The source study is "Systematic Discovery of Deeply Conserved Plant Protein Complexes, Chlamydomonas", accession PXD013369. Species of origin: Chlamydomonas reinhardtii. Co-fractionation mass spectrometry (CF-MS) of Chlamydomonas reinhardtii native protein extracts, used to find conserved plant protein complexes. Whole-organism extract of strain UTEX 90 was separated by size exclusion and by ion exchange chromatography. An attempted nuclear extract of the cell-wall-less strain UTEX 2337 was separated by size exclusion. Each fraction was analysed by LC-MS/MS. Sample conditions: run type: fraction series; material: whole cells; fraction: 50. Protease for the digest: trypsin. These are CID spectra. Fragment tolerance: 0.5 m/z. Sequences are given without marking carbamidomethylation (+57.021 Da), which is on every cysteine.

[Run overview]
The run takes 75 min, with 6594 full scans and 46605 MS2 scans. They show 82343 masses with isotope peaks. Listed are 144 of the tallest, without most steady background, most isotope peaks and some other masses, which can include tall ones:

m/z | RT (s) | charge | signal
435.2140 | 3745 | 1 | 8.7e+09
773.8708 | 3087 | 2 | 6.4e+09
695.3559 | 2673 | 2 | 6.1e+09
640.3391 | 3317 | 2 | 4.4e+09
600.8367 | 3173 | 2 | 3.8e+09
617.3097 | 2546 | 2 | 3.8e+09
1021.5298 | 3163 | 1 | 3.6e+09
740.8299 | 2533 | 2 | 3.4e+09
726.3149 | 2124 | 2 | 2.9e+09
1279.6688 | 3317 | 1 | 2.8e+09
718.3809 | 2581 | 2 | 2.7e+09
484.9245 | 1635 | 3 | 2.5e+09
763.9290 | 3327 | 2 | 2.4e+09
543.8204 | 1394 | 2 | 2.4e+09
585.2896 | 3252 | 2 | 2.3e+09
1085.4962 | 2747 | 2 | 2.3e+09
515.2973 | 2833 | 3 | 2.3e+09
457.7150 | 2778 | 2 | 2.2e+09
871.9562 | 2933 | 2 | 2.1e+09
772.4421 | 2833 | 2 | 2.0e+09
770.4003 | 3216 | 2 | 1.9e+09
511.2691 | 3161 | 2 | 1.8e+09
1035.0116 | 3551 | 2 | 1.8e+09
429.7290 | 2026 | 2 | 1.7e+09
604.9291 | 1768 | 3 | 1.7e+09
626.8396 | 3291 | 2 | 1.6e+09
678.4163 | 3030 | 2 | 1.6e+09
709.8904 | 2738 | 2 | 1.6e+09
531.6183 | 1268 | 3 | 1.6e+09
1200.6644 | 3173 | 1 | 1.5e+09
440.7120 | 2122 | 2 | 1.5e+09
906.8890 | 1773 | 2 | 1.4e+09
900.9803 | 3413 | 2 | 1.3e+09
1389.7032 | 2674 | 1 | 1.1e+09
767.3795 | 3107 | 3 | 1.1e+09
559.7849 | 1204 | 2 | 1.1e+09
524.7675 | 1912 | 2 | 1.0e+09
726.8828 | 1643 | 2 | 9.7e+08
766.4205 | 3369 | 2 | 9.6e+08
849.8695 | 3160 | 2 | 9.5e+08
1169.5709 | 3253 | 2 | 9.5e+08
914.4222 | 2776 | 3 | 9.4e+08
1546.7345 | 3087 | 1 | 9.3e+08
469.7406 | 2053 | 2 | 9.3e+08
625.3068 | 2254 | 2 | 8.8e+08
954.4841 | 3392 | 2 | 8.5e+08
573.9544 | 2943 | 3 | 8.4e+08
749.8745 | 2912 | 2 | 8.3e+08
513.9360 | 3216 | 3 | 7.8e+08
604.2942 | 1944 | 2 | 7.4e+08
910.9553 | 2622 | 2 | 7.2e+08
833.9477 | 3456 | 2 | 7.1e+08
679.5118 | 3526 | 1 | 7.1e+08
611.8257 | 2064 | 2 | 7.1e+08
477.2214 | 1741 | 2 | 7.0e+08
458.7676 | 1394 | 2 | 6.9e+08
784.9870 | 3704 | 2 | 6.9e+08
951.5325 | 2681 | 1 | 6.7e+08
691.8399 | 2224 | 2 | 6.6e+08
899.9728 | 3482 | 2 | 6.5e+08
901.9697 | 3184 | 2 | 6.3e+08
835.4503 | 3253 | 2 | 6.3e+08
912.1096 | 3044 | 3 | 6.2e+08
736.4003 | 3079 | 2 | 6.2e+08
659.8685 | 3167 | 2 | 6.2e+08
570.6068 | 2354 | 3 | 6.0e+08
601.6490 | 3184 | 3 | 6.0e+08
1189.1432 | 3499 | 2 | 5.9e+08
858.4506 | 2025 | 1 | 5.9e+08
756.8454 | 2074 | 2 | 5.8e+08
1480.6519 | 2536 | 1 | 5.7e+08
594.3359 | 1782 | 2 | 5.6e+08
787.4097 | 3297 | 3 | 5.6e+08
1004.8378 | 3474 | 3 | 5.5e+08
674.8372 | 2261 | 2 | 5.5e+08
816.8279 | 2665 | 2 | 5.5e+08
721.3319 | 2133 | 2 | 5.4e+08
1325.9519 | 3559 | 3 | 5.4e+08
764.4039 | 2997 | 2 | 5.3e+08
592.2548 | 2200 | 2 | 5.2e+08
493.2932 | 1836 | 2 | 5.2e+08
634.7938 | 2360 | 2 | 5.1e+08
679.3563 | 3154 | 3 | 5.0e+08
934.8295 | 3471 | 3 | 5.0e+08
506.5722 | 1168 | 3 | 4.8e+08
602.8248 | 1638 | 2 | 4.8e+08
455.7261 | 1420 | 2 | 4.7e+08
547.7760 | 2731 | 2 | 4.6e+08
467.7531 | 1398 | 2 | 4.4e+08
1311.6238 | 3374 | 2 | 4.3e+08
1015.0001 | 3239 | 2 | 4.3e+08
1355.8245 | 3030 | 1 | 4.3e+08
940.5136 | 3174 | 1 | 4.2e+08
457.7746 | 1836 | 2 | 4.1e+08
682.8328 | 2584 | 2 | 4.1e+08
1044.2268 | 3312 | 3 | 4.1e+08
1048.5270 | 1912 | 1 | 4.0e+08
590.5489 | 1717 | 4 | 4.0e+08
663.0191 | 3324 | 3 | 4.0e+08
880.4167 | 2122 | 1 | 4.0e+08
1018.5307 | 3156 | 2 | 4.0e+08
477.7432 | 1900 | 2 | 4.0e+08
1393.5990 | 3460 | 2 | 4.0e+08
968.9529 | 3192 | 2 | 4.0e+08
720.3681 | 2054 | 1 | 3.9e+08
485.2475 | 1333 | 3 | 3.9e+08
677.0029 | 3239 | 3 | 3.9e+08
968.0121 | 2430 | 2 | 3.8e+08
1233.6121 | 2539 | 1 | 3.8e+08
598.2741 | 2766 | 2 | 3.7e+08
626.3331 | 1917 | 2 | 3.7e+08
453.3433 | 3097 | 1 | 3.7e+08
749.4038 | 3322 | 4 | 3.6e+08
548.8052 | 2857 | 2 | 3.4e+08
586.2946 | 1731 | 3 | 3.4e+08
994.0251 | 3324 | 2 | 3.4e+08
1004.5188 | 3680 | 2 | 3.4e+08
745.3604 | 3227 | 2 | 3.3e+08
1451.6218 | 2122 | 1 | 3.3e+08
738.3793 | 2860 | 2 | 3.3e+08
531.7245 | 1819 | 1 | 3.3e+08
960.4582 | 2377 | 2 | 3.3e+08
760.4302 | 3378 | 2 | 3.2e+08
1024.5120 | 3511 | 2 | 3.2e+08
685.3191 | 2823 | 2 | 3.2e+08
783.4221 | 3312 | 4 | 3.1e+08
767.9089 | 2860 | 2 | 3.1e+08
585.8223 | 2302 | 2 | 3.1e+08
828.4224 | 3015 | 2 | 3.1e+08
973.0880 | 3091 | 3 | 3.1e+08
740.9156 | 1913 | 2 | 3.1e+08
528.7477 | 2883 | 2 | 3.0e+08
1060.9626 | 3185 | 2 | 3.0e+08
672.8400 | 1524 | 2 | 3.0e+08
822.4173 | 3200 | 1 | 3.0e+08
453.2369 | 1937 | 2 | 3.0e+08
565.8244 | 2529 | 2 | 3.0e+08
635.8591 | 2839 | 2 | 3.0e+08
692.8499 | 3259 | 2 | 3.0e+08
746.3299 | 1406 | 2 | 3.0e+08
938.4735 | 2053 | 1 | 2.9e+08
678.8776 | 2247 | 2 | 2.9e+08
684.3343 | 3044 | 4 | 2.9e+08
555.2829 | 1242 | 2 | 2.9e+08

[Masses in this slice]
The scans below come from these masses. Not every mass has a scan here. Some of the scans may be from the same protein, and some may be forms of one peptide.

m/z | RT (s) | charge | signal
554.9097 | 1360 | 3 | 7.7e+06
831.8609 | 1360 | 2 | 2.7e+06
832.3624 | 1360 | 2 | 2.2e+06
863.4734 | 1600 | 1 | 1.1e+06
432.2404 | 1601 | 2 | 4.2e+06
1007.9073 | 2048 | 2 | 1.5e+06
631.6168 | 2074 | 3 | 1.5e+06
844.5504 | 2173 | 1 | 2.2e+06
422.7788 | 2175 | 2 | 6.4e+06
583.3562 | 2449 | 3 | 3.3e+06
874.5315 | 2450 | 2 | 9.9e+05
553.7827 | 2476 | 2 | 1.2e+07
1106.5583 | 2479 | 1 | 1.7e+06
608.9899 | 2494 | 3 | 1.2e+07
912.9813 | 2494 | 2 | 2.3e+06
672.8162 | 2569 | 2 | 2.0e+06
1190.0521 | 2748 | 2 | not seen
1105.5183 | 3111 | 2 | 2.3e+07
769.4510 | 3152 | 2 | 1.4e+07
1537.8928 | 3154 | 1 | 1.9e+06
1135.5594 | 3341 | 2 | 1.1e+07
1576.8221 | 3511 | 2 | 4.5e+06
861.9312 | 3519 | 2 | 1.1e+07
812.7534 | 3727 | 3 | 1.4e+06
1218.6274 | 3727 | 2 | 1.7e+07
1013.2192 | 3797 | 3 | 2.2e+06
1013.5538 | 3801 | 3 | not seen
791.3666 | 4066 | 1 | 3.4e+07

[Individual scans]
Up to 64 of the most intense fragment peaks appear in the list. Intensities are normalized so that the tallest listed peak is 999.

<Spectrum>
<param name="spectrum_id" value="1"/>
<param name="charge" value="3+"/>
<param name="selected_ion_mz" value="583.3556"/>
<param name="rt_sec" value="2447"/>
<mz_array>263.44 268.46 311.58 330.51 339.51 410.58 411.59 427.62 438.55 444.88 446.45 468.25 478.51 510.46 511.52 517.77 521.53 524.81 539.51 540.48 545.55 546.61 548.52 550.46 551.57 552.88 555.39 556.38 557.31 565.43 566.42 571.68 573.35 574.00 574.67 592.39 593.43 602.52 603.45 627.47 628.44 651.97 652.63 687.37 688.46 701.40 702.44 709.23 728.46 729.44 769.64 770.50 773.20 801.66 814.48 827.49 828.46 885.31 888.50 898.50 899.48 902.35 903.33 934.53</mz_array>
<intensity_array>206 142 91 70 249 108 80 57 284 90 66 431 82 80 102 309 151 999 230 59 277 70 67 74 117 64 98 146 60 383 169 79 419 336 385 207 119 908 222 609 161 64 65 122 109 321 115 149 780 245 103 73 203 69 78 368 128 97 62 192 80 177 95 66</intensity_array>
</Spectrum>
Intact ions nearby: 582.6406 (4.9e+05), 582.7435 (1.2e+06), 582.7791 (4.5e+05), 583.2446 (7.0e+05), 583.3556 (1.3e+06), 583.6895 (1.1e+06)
Interpreted peaks: y5 (446.45), y6 +V (545.55), y7 +G (602.52), y8 +V (701.40), y9 +I (814.48), b9 (934.53), b9^2+ (468.25), b10^2+ +I (524.81), b11^2+ +V (574.00), b13^2+ +GV (651.97), b14^2+ +N (709.23), b16^2+ +GA (773.20), b17^2+ +G (801.66), y6 isotope (546.61), y7 isotope (603.45), y8 isotope (702.44)
Top hit: LQGRPAVVLIVGVNGAGK [99%]

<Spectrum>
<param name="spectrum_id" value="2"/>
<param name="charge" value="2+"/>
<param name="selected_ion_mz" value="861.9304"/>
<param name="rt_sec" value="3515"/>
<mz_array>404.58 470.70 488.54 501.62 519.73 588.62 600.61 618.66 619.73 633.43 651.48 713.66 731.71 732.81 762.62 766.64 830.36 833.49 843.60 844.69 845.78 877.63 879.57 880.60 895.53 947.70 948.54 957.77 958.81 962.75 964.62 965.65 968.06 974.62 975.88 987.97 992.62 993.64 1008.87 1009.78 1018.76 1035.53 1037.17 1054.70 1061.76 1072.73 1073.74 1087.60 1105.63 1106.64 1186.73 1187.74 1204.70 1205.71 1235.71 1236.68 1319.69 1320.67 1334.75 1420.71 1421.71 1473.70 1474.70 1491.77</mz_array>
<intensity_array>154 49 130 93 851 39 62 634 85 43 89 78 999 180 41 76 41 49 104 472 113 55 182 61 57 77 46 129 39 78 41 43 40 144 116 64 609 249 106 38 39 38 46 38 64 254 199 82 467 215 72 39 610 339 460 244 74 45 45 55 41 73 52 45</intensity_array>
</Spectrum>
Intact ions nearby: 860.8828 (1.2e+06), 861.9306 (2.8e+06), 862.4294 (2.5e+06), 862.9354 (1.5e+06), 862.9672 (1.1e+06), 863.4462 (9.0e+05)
Interpreted peaks: y4 (404.58), y5 +D (519.73), y7 +LV (731.71), y8 +I (844.69), y9 +L (957.77), y10 +D (1072.73), y11 +Y (1235.71), b5 (488.54), b6 +Y (651.48), b7 +D (766.64), b8 +L (879.57), b9 +I (992.62), b10 +L (1105.63), b11 +V (1204.70), b12 +D (1319.69), b13 +T (1420.71), b14 +A (1491.77), y6-18 (600.61), y7-18 (713.66), y10-18 (1054.70), b6-18 (633.43), b9-18 (974.62), b10-18 (1087.60), b11-18 (1186.73), a9 (964.62), y6 or y11^2+ (618.66), y7 isotope (732.81), y8 isotope (845.78), b8 isotope (880.60), y9 isotope (958.81), b9 isotope (993.64), y10 isotope (1073.74), b10 isotope (1106.64), b11-18 isotope (1187.74), b11 isotope (1205.71), y11 isotope (1236.68), b12 isotope (1320.67), b13 isotope (1421.71)
Top hit: DASDVYDLILVDTAGR [99%]

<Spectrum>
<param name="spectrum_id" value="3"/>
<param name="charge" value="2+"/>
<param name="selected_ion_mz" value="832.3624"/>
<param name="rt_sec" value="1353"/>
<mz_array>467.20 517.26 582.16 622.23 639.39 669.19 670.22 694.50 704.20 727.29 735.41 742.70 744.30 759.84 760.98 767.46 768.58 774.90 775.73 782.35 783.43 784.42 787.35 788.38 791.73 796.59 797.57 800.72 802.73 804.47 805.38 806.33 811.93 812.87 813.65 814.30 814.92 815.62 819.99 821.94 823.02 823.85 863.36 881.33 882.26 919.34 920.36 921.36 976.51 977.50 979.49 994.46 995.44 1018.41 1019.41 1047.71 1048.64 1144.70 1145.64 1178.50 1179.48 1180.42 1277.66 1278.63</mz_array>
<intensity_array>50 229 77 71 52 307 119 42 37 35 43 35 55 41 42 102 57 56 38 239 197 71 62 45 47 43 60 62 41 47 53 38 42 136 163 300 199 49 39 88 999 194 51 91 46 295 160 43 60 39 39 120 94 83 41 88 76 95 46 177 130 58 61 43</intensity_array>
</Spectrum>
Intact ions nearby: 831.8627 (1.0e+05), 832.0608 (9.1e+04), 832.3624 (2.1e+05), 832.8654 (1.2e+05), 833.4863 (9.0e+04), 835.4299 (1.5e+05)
Interpreted peaks: y4 (582.16), y5 +S (669.19), y6 +I (782.35), y7 +H (919.34), y8 +V (1018.41), y9 +C (1178.50), y10 +V (1277.66), y10^2+ (639.39), y13^2+ +GAQ (767.46), b7 (744.30), b8 +H (881.33), b9 +I (994.46), b5-18 (467.20), b7-17 (727.29), b8-18 (863.36), b9-18 (976.51), p-18^2+ (823.02), y5 isotope (670.22), b8 isotope (882.26), y7 isotope (920.36), b9 isotope (995.44), y8 isotope (1019.41), y9 isotope (1179.48), y10 isotope (1278.63)
Top hit: EGAQVCVHISSCCR as its M+1 isotope [99%]

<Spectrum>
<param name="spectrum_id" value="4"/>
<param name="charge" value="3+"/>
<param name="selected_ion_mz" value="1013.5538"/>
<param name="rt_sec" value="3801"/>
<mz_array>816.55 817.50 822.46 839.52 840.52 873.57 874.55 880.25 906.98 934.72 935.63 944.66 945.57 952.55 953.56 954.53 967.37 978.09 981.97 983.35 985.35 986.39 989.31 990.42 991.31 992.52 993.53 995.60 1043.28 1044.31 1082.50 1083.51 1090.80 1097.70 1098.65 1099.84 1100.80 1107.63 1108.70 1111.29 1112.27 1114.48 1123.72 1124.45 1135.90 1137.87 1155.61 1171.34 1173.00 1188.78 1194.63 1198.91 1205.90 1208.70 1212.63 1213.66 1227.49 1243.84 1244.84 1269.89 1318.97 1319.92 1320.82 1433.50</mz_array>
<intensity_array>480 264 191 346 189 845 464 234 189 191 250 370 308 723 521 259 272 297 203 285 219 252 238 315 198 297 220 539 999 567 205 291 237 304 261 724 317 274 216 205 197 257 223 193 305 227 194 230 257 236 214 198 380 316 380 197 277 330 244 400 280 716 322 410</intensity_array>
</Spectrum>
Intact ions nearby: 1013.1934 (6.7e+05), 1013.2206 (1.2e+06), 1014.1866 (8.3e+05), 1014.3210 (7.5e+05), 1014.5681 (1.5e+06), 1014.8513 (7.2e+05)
Interpreted peaks: y7 (816.55), y8 +G (873.57), y9 +A (944.66), y20^2+ (1043.28), y21^2+ +L (1099.84), y24^2+ +LAA (1227.49), b9 (839.52), b10 +L (952.55), b23^2+ (1111.29), b9-17 (822.46), b10-17 (935.63), y7 isotope (817.50), b9 isotope (840.52), y8 isotope (874.55), b10 isotope (953.56)
Top hit: DVANAILAALPANDLISETSLAGPGFINIR as its M+2 isotope [60%]; else another sequence or form [40%]

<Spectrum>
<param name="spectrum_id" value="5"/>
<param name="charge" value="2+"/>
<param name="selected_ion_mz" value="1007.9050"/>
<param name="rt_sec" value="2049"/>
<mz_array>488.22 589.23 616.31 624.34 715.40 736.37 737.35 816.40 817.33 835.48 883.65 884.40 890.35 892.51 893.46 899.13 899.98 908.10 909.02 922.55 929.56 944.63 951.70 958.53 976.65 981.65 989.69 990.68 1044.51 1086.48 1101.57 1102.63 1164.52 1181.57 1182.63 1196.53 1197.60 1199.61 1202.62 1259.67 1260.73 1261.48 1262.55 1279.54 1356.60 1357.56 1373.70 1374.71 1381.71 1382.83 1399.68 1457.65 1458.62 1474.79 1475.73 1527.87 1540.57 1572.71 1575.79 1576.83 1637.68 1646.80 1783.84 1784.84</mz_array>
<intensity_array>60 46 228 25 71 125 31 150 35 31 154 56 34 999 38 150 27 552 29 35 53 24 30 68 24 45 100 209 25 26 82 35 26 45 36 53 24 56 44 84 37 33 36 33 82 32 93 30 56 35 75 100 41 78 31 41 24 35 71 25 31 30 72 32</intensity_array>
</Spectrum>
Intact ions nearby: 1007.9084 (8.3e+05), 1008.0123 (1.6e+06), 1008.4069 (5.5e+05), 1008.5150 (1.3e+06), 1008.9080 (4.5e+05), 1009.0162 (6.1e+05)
Interpreted peaks: y5 (589.23), y6 +F (736.37), y7 +V (835.48), y8 +S (922.55), y10 +CN (1196.53), y11 +C (1356.60), y12 +T (1457.65), y13 +D (1572.71), y15 +PN (1783.84), y15^2+ (892.51), b11 (1279.54), b13 +FN (1540.57), y15-18^2+ (883.65), b11-18 (1261.48), b11-17 (1262.55), b14-17 (1637.68), y6 isotope (737.35), y10 isotope (1197.60), y11 isotope (1357.56), y12 isotope (1458.62), y15 isotope (1784.84)
Top hit: CAPNDTCCNSVFNNVDK [99%]

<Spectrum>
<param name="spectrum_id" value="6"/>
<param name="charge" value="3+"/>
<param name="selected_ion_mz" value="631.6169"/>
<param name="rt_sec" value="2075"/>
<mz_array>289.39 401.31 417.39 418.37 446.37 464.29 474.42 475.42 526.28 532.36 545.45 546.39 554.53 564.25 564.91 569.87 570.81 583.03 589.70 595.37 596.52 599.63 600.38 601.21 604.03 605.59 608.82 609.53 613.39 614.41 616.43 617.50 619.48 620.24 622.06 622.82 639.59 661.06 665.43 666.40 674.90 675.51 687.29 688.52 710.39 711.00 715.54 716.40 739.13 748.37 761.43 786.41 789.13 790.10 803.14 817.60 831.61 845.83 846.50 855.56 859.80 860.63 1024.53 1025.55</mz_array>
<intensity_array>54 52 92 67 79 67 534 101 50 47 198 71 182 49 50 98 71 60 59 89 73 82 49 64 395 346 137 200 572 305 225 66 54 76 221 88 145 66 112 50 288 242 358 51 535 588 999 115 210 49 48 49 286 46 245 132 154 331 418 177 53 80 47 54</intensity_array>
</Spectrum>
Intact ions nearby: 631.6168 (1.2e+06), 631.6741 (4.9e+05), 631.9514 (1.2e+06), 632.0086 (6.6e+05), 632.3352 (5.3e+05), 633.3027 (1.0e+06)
Interpreted peaks: y10^2+ (569.87), y11^2+ +A (605.59), y12^2+ +Y (687.29), y13^2+ +G (715.54), y14^2+ +F (789.13), y15^2+ +G (817.60), y16^2+ +G (845.83), b5 (464.29), b12^2+ (595.37), b17^2+ (859.80), y15^3+ or y4-17 (545.45)
Top hit: SDGGFGYASTDMAALHHR [99%]

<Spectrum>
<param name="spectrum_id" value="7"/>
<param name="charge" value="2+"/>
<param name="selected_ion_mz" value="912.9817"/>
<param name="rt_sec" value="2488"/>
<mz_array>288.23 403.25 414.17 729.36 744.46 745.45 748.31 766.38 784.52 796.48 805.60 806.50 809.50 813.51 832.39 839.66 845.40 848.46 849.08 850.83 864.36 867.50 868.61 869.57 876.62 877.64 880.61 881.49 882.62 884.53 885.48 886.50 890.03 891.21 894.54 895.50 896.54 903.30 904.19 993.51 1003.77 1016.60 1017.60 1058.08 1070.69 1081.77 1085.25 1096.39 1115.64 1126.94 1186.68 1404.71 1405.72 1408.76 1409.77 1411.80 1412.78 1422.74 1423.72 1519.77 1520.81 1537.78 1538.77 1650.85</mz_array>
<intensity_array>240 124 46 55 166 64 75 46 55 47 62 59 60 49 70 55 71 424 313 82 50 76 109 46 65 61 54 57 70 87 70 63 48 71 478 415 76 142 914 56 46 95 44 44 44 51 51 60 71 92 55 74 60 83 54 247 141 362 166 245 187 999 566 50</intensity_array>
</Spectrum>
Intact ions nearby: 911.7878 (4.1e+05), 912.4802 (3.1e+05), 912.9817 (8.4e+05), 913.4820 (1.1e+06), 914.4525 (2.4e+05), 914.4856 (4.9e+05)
Interpreted peaks: y2 +LR (288.23), y3 +D (403.25), y7 (832.39), y9 +IA (1016.60), y10 +V (1115.64), y11 +A (1186.68), y13 +PQ (1411.80), y14^2+ +R (784.52), y16^2+ +GA (848.46), b4 (414.17), b8 (809.50), b10 +IA (993.51), b14 (1422.74), b15 +D (1537.78), b16 +L (1650.85), b14-18 (1404.71), b15-18 (1519.77), a9 (894.54), p-18^2+ (904.19), y9 isotope (1017.60), y13 isotope (1412.78), b14 isotope (1423.72), b15-18 isotope (1520.81), b15 isotope (1538.77)
Top hit: EGARPQAVIASNLDDLR [99%]

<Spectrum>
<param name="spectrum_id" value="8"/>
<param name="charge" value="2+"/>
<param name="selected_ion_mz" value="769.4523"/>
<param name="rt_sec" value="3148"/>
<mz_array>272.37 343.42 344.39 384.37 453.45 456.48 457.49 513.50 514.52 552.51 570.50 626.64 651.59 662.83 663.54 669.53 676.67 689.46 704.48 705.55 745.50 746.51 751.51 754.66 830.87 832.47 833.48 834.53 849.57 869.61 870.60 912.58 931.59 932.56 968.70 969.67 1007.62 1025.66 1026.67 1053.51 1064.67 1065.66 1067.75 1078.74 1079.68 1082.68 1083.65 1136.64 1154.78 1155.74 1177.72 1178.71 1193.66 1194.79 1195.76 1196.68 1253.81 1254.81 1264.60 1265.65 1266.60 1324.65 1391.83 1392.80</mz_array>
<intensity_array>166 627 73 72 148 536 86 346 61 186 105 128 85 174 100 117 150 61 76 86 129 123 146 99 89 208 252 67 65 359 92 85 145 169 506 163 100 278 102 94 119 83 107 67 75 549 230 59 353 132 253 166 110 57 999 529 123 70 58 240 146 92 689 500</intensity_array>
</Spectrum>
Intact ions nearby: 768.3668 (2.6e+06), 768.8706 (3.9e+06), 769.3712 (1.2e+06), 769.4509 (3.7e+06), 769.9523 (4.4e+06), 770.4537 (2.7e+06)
Interpreted peaks: y3 +PVK (343.42), y4 +L (456.48), y5 +G (513.50), y6 +L (626.64), y7 +Q (754.66), y8 +D (869.61), y9 +V (968.70), y10 +V (1067.75), y11 +S (1154.78), y12 +V (1253.81), b5 (384.37), b7 +SV (570.50), b8 +V (669.53), b10 +DQ (912.58), b11 +L (1025.66), b12 +G (1082.68), b13 +L (1195.76), b15 +PV (1391.83), y11-18 (1136.64), b6-18 (453.45), b7-18 (552.51), b11-18 (1007.62), b12-18 (1064.67), b13-18 (1177.72), y4 isotope (457.49), y5 isotope (514.52), y8 isotope (870.60), y9 isotope (969.67), b11 isotope (1026.67), b12 isotope (1083.65), y11 isotope (1155.74), b13 isotope (1196.68), y12 isotope (1254.81), b15 isotope (1392.80)
Top hit: GGAVVSVVDQLGLPVK [99%]

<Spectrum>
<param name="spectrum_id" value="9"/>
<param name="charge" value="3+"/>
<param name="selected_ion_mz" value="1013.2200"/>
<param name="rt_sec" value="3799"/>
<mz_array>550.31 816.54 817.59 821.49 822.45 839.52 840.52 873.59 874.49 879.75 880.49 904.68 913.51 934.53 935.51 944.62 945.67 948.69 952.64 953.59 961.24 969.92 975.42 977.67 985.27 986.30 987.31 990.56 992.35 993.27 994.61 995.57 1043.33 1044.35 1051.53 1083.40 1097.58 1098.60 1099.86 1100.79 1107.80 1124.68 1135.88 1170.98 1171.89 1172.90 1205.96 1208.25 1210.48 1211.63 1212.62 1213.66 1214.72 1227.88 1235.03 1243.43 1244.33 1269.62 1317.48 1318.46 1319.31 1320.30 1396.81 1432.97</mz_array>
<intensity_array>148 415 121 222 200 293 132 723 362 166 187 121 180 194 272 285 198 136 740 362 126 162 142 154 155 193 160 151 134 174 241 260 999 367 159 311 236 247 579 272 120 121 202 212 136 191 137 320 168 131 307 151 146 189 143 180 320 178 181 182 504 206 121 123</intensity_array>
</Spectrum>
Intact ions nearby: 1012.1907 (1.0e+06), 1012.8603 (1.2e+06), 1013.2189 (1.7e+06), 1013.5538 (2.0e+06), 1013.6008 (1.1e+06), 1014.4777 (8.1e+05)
Interpreted peaks: y7 (816.54), y8 +G (873.59), y9 +A (944.62), y19^2+ (994.61), y20^2+ +P (1043.33), y21^2+ +L (1099.86), y23^2+ +AA (1170.98), y26^2+ +AIL (1319.31), b9 (839.52), b10 +L (952.64), b20^2+ (990.56), b27^2+ (1318.46), b9-18 (821.49), y7 isotope (817.59), b9 isotope (840.52), y8 isotope (874.49), y9 isotope (945.67), b10 isotope (953.59)
Top hit: DVANAILAALPANDLISETSLAGPGFINIR as its M+1 isotope [90%]

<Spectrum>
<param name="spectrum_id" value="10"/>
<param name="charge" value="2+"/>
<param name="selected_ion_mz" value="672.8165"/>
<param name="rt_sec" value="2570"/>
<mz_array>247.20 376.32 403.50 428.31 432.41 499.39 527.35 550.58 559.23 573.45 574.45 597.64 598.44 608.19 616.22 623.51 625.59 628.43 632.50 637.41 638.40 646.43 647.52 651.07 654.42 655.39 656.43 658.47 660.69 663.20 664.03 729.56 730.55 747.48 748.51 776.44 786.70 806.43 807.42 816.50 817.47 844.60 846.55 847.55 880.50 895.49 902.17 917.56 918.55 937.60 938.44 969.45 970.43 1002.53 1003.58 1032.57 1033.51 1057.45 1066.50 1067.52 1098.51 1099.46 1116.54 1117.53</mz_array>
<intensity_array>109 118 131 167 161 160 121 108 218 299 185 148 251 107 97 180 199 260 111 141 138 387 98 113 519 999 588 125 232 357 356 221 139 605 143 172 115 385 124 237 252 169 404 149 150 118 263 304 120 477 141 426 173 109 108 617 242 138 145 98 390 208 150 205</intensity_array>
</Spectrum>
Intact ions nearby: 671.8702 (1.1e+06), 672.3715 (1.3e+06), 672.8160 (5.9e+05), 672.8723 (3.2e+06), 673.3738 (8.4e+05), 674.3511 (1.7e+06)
Interpreted peaks: y6 (646.43), y7 +C (806.43), y8 +Y (969.45), y9 +E (1098.51), y10^2+ +F (623.51), b2 +VF (247.20), b3 +E (376.32), b9 (1057.45), y6 isotope (647.52), y7 isotope (807.42), y8 isotope (970.43), y9 isotope (1099.46)
Top hit: VFEYCGSDVLR [90%]

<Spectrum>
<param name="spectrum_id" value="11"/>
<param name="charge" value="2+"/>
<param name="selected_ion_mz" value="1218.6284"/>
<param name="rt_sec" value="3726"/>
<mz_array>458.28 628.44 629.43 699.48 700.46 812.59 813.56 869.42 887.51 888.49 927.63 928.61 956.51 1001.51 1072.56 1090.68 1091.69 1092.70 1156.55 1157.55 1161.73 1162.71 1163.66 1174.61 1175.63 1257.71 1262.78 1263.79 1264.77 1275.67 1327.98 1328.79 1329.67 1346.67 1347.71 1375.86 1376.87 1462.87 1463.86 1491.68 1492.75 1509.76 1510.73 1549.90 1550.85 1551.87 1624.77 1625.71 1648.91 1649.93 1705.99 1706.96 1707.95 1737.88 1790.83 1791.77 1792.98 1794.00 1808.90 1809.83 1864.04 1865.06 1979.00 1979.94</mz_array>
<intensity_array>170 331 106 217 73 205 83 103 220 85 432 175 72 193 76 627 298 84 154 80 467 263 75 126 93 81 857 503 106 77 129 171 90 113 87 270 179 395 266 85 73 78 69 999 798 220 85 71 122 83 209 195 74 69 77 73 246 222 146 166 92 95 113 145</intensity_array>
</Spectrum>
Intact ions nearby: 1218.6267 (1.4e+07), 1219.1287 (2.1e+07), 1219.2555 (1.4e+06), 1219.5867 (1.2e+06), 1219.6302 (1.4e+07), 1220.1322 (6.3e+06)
Interpreted peaks: y4 (458.28), y6 +GL (628.44), y7 +A (699.48), y8 +L (812.59), y9 +D (927.63), y10 +Y (1090.68), y11 +A (1161.73), y12 +T (1262.78), y13 +L (1375.86), y14 +S (1462.87), y15 +S (1549.90), y16 +V (1648.91), y17 +G (1705.99), y18 +S (1792.98), y19 +A (1864.04), b8 (887.51), b11 +SSL (1174.61), b12 +T (1275.67), b13 +A (1346.67), b14 +Y (1509.76), b15 +D (1624.77), b16 +L (1737.88), b17 +A (1808.90), b19 +GL (1979.00), y10-18 (1072.56), b8-18 (869.42), b9-18 (956.51), b11-18 (1156.55), b12-18 (1257.71), b14-18 (1491.68), b17-18 (1790.83), y6 isotope (629.43), y7 isotope (700.46), y8 isotope (813.56), b8 isotope (888.49), y9 isotope (928.61), y10 isotope (1091.69), b11-18 isotope (1157.55), y11 isotope (1162.71), b11 isotope (1175.63), y12 isotope (1263.79), b13 isotope (1347.71), y13 isotope (1376.87), y14 isotope (1463.86), b14 isotope (1510.73), y15 isotope (1550.85), b15 isotope (1625.71), y16 isotope (1649.93), y17 isotope (1706.96), b17-18 isotope (1791.77), y18 isotope (1794.00), b17 isotope (1809.83), y19 isotope (1865.06), b19 isotope (1979.94)
Top hit: FDYFASGVSSLTAYDLAGLGLIR [99%]

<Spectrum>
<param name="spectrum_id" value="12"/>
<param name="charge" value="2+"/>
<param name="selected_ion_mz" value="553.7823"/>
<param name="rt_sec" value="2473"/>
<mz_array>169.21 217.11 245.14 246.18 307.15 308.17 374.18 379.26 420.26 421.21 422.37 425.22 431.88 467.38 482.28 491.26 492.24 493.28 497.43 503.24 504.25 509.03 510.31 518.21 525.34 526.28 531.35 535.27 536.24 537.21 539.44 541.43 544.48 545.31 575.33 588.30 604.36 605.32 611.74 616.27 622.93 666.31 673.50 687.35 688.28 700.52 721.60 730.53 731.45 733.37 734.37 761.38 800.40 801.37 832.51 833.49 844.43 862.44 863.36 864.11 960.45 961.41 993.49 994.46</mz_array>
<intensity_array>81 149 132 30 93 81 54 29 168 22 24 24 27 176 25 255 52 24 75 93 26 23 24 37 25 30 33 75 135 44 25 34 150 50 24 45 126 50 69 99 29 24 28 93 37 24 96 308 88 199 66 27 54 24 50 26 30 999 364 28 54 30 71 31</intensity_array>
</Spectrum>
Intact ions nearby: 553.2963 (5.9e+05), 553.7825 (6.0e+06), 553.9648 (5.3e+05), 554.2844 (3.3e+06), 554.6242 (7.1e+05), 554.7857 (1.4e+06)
Interpreted peaks: y2 +CK (307.15), y3 +L (420.26), y4 +A (491.26), y5 +L (604.36), y6 +E (733.37), y7 +E (862.44), y8 +M (993.49), b2 +LM (245.14), b3 +E (374.18), b4 +E (503.24), b5 +L (616.27), b6 +A (687.35), b7 +L (800.40), b8 +C (960.45), y7-18 (844.43), a2 (217.11), a5 (588.30), y3 isotope (421.21), y4 isotope (492.24), b4 isotope (504.25), y5 isotope (605.32), b6 isotope (688.28), y6 isotope (734.37), b7 isotope (801.37), y7 isotope (863.36), b8 isotope (961.41), y8 isotope (994.46)
Top hit: LMEELALCK [99%]

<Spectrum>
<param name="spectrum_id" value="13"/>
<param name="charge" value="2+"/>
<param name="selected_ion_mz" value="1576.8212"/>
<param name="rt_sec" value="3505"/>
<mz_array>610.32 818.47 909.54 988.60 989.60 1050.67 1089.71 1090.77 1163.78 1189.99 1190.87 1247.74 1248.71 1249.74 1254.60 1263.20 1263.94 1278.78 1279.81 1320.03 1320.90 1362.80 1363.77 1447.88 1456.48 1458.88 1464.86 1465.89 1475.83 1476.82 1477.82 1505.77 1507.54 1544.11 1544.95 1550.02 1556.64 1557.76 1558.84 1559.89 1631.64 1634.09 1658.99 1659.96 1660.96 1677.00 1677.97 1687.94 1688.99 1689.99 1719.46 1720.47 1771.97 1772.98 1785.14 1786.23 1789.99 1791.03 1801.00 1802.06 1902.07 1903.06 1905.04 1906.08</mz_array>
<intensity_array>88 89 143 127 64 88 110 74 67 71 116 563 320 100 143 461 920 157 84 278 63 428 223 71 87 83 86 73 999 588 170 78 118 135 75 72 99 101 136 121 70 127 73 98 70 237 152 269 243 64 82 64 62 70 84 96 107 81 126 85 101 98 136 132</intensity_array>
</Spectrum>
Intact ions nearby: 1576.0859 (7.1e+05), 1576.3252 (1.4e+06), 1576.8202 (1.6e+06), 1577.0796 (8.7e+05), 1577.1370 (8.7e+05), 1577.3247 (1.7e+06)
Interpreted peaks: y7 (818.47), y10 +TGL (1089.71), y11 +T (1190.87), y12 +G (1247.74), y13 +D (1362.80), y14 +L (1475.83), y16 +LV (1687.94), y17 +L (1801.00), y18 +T (1902.07), y24^2+ (1263.20), y25^2+ +L (1320.03), b10 (909.54), b15 (1464.86), b17 +LV (1677.00), b18 +L (1789.99), b19 +D (1905.04), y14-17 (1458.88), b7-17 (610.32), b15-17 (1447.88), b17-18 (1658.99), b17-17 (1659.96), b18-18 (1771.97), a16 (1550.02), y9 or b11-18 (988.60), y10 isotope (1090.77), y12 isotope (1248.71), y13 isotope (1363.77), b15 isotope (1465.89), y14 isotope (1476.82), b17-17 isotope (1660.96), b17 isotope (1677.97), y16 isotope (1688.99), b18 isotope (1791.03), y17 isotope (1802.06), y18 isotope (1903.06), b19 isotope (1906.08)
Top hit: AAVSNALPGQPDETLLVLDGTTGLNMLNQAK as its M+1 isotope [90%]

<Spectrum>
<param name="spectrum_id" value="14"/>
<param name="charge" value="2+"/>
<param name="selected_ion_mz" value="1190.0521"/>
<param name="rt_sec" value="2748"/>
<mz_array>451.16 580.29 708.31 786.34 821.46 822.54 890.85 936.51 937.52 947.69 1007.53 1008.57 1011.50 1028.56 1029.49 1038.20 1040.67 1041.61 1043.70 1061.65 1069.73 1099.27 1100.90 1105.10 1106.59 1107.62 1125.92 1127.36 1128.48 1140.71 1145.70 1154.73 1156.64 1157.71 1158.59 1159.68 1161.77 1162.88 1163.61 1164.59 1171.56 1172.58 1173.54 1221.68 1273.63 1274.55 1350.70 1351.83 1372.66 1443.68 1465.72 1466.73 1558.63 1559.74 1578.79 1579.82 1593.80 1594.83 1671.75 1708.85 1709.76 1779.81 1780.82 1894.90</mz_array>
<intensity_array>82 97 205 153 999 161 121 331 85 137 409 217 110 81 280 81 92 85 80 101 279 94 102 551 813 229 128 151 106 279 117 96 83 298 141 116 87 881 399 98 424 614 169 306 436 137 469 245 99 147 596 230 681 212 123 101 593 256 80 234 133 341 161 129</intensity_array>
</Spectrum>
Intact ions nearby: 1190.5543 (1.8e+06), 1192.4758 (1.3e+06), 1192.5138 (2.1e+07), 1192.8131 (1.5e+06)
Interpreted peaks: y3 +LYR (451.16), y4 +E (580.29), y5 +Q (708.31), y6 +L (821.46), y7 +D (936.51), y8 +A (1007.53), y9 +V (1106.59), y10 +D (1221.68), y11 +E (1350.70), y12 +D (1465.72), y13 +K (1593.80), y14 +D (1708.85), y15 +A (1779.81), y16 +D (1894.90), y19^2+ +GGE (1069.73), y20^2+ +A (1105.10), y21^2+ +A (1140.71), b9 (786.34), b11 +KD (1029.49), b13 +ED (1273.63), b14 +V (1372.66), b15 +A (1443.68), b16 +D (1558.63), b17 +L (1671.75), b11-18 (1011.50), y6 isotope (822.54), y7 isotope (937.52), y8 isotope (1008.57), y9 isotope (1107.62), b13 isotope (1274.55), y11 isotope (1351.83), y12 isotope (1466.73), b16 isotope (1559.74), y13 isotope (1594.83), y14 isotope (1709.76), y15 isotope (1780.82)
Top hit: VAAGGEDADKDEDVADLQELYR [99%]

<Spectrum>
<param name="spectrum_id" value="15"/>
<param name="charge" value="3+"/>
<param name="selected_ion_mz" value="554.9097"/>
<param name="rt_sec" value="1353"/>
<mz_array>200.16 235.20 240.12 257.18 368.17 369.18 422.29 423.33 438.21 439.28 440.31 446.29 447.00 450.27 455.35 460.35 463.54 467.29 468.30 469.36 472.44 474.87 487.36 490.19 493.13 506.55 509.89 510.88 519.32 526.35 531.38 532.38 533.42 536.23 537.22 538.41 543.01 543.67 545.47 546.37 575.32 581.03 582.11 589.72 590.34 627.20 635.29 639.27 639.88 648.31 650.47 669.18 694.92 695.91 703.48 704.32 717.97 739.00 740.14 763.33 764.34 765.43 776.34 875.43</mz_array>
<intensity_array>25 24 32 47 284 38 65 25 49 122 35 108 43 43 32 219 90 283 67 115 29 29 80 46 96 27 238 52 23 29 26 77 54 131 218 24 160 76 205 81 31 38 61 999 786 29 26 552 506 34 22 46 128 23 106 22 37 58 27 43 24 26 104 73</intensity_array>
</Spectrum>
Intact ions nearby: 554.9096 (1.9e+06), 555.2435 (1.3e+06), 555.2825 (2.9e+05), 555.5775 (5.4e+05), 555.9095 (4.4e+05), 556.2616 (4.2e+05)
Interpreted peaks: y4 (582.11), y5 +S (669.18), y7^2+ +HI (460.35), y8^2+ +V (509.89), y9^2+ +C (589.72), y10^2+ +V (639.27), y11^2+ +Q (703.48), y11^3+ (469.36), y12^2+ +A (739.00), y12^3+ (493.13), b3-18 (240.12), b4-18 (368.17), b5-18 (467.29)
Top hit: EGAQVCVHISSCCR [99%]

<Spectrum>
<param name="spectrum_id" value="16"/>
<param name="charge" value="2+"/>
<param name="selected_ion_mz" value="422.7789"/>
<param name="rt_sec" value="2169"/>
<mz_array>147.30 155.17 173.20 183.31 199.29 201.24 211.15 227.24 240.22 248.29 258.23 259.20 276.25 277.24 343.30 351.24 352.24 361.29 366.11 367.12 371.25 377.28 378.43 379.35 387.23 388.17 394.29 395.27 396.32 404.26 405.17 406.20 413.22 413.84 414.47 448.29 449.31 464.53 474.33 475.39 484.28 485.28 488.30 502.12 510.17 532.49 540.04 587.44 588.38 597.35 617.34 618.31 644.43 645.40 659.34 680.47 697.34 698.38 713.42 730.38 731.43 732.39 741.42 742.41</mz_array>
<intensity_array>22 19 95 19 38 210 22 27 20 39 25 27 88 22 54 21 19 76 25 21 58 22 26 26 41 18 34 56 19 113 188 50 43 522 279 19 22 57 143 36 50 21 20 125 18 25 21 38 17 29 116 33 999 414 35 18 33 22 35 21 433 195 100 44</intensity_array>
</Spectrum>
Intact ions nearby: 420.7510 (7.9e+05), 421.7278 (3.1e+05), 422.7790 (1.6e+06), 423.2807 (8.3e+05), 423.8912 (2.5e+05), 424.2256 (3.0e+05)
Interpreted peaks: y2 +TK (248.29), y3 +L (361.29), y4 +I (474.33), y5 +L (587.44), y6 +G (644.43), y7 +S (731.43), b2 +LS (201.24), b3 +G (258.23), b4 +L (371.25), b5 +I (484.28), b6 +L (597.35), y7-18 (713.42), b3-18 (240.22), b7-18 (680.47), a2 (173.20), p-18^2+ (413.84), y4 isotope (475.39), b5 isotope (485.28), y5 isotope (588.38), y6 isotope (645.40), y7 isotope (732.39)
Top hit: LSGLILTK [99%]

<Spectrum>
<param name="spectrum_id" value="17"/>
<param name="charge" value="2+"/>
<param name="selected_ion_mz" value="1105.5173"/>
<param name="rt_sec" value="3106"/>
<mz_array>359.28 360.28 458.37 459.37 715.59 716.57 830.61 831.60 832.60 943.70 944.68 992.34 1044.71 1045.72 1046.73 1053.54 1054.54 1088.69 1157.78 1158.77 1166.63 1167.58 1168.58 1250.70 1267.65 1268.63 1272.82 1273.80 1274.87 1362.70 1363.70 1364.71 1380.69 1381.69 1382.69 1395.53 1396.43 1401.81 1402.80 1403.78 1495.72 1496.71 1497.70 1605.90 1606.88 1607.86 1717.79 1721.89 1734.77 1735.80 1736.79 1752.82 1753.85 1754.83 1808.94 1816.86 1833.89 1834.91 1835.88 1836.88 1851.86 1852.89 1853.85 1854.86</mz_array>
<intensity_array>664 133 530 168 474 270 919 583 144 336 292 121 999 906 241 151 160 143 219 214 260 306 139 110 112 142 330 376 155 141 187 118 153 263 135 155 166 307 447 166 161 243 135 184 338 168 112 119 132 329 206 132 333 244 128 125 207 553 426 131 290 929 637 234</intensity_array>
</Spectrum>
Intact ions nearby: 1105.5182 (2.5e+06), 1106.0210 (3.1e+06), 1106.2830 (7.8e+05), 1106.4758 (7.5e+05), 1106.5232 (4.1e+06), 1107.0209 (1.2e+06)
Interpreted peaks: y3 +PSR (359.28), y4 +V (458.37), y7 +GTV (715.59), y8 +D (830.61), y9 +I (943.70), y10 +T (1044.71), y11 +I (1157.78), y12 +D (1272.82), y13 +E (1401.81), y15 +GF (1605.90), b9 (1053.54), b10 +I (1166.63), b11 +T (1267.65), b12 +I (1380.69), b13 +D (1495.72), b16 +GTV (1752.82), b17 +V (1851.86), b12-18 (1362.70), b17-18 (1833.89), y3 isotope (360.28), y4 isotope (459.37), y7 isotope (716.57), y8 isotope (831.60)
Top hit: LECSDGFEDITIDGTVVPSR [99%]

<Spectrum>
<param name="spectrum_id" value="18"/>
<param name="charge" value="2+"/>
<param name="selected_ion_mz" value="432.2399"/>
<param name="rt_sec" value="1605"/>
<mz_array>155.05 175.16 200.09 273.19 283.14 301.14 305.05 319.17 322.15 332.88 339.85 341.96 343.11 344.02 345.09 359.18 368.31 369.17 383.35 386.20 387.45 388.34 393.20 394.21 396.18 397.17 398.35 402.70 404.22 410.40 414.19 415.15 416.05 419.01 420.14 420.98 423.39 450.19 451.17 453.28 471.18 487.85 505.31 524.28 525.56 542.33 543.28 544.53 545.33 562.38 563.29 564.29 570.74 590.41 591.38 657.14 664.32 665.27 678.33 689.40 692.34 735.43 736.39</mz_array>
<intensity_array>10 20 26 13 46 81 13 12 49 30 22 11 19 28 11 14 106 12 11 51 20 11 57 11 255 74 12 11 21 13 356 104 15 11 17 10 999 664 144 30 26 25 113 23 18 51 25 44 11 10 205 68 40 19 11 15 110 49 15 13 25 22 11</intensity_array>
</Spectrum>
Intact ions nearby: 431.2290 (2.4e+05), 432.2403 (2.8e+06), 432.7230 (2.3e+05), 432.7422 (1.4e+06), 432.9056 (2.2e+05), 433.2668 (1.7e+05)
Interpreted peaks: y2 +FR (322.15), y3 +A (393.20), y4 +G (450.19), y5 +I (563.29), y6 +T (664.32), y7 +A (735.43), y7^2+ (368.31), b3 +AGA (200.09), b4 +T (301.14), b5 +I (414.19), b6 +G (471.18), b7 +A (542.33), b4-18 (283.14), b5-18 (396.18), b6-18 (453.28), b7-18 (524.28), a5 (386.20), p-18^2+ (423.39), y3 isotope (394.21), b5-18 isotope (397.17), b5 isotope (415.15), y4 isotope (451.17), y5 isotope (564.29), y6 isotope (665.27), y7 isotope (736.39)
Top hit: AGATIGAFR [99%]

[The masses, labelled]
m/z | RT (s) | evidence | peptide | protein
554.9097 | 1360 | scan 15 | EGAQVCVHISSCCR | Pherophorin domain-containing protein (A0A2K3DWF0)
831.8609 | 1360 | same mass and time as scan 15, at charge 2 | EGAQVCVHISSCCR | Pherophorin domain-containing protein (A0A2K3DWF0)
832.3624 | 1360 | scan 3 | EGAQVCVHISSCCR as its M+1 isotope | Pherophorin domain-containing protein (A0A2K3DWF0)
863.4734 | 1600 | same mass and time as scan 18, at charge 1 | AGATIGAFR | SRP54-type proteins GTP-binding domain-containing protein (A0A2K3DT85)
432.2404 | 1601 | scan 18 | AGATIGAFR | SRP54-type proteins GTP-binding domain-containing protein (A0A2K3DT85)
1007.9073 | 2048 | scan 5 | CAPNDTCCNSVFNNVDK | Pherophorin domain-containing protein (A0A2K3DWF0)
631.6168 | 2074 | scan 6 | SDGGFGYASTDMAALHHR | arginine--tRNA ligase (A0A2K3DV46)
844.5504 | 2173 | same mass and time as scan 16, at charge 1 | LSGLILTK | SRP54-type proteins GTP-binding domain-containing protein (A0A2K3DT85)
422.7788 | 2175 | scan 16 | LSGLILTK | SRP54-type proteins GTP-binding domain-containing protein (A0A2K3DT85)
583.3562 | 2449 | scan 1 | LQGRPAVVLIVGVNGAGK | SRP54-type proteins GTP-binding domain-containing protein (A0A2K3DT85)
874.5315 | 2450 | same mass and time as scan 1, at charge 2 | LQGRPAVVLIVGVNGAGK | SRP54-type proteins GTP-binding domain-containing protein (A0A2K3DT85)
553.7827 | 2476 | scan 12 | LMEELALCK | SRP54-type proteins GTP-binding domain-containing protein (A0A2K3DT85)
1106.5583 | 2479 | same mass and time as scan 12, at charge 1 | LMEELALCK | SRP54-type proteins GTP-binding domain-containing protein (A0A2K3DT85)
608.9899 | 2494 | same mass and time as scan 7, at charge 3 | EGARPQAVIASNLDDLR | SRP54-type proteins GTP-binding domain-containing protein (A0A2K3DT85)
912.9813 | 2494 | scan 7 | EGARPQAVIASNLDDLR | SRP54-type proteins GTP-binding domain-containing protein (A0A2K3DT85)
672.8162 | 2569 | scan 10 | VFEYCGSDVLR | arginine--tRNA ligase (A0A2K3DV46)
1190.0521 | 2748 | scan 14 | VAAGGEDADKDEDVADLQELYR | arginine--tRNA ligase (A0A2K3DV46)
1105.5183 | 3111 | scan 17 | LECSDGFEDITIDGTVVPSR | Pherophorin domain-containing protein (A0A2K3DWF0)
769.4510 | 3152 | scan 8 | GGAVVSVVDQLGLPVK | SRP54-type proteins GTP-binding domain-containing protein (A0A2K3DT85)
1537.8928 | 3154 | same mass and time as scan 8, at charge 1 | GGAVVSVVDQLGLPVK | SRP54-type proteins GTP-binding domain-containing protein (A0A2K3DT85)
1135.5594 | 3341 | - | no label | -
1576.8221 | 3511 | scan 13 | AAVSNALPGQPDETLLVLDGTTGLNMLNQAK as its M+1 isotope | SRP54-type proteins GTP-binding domain-containing protein (A0A2K3DT85)
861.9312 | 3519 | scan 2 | DASDVYDLILVDTAGR | SRP54-type proteins GTP-binding domain-containing protein (A0A2K3DT85)
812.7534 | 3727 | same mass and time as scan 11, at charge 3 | FDYFASGVSSLTAYDLAGLGLIR | Pherophorin domain-containing protein (A0A2K3DWF0)
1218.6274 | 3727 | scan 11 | FDYFASGVSSLTAYDLAGLGLIR | Pherophorin domain-containing protein (A0A2K3DWF0)
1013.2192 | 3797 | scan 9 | DVANAILAALPANDLISETSLAGPGFINIR as its M+1 isotope | arginine--tRNA ligase (A0A2K3DV46)
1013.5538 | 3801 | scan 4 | DVANAILAALPANDLISETSLAGPGFINIR as its M+2 isotope (uncertain) | arginine--tRNA ligase (A0A2K3DV46), if the peptide is right
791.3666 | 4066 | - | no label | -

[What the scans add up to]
- Scans 1, 2, 7, 8, 12, 13, 16 and 18: 8 peptides of SRP54-type proteins GTP-binding domain-containing protein (CHLRE_05g241450v5, A0A2K3DT85). These scans cover residues 158-175, 216-241, 247-262, 269-308, 316-323 and 330-345 of its 381 residues.
- Scans 3, 5, 11, 15 and 17: 4 peptides of Pherophorin domain-containing protein (CHLRE_03g1611501v5, A0A2K3DWF0). These scans cover residues 106-122 and 129-185 of its 196 residues.
- Scans 6, 9, 10 and 14: 4 peptides of arginine--tRNA ligase (CHLRE_03g143887v5, A0A2K3DV46). These scans cover residues 70-99, 160-170, 196-217 and 321-338 of its 595 residues. Scan 4 may belong here too.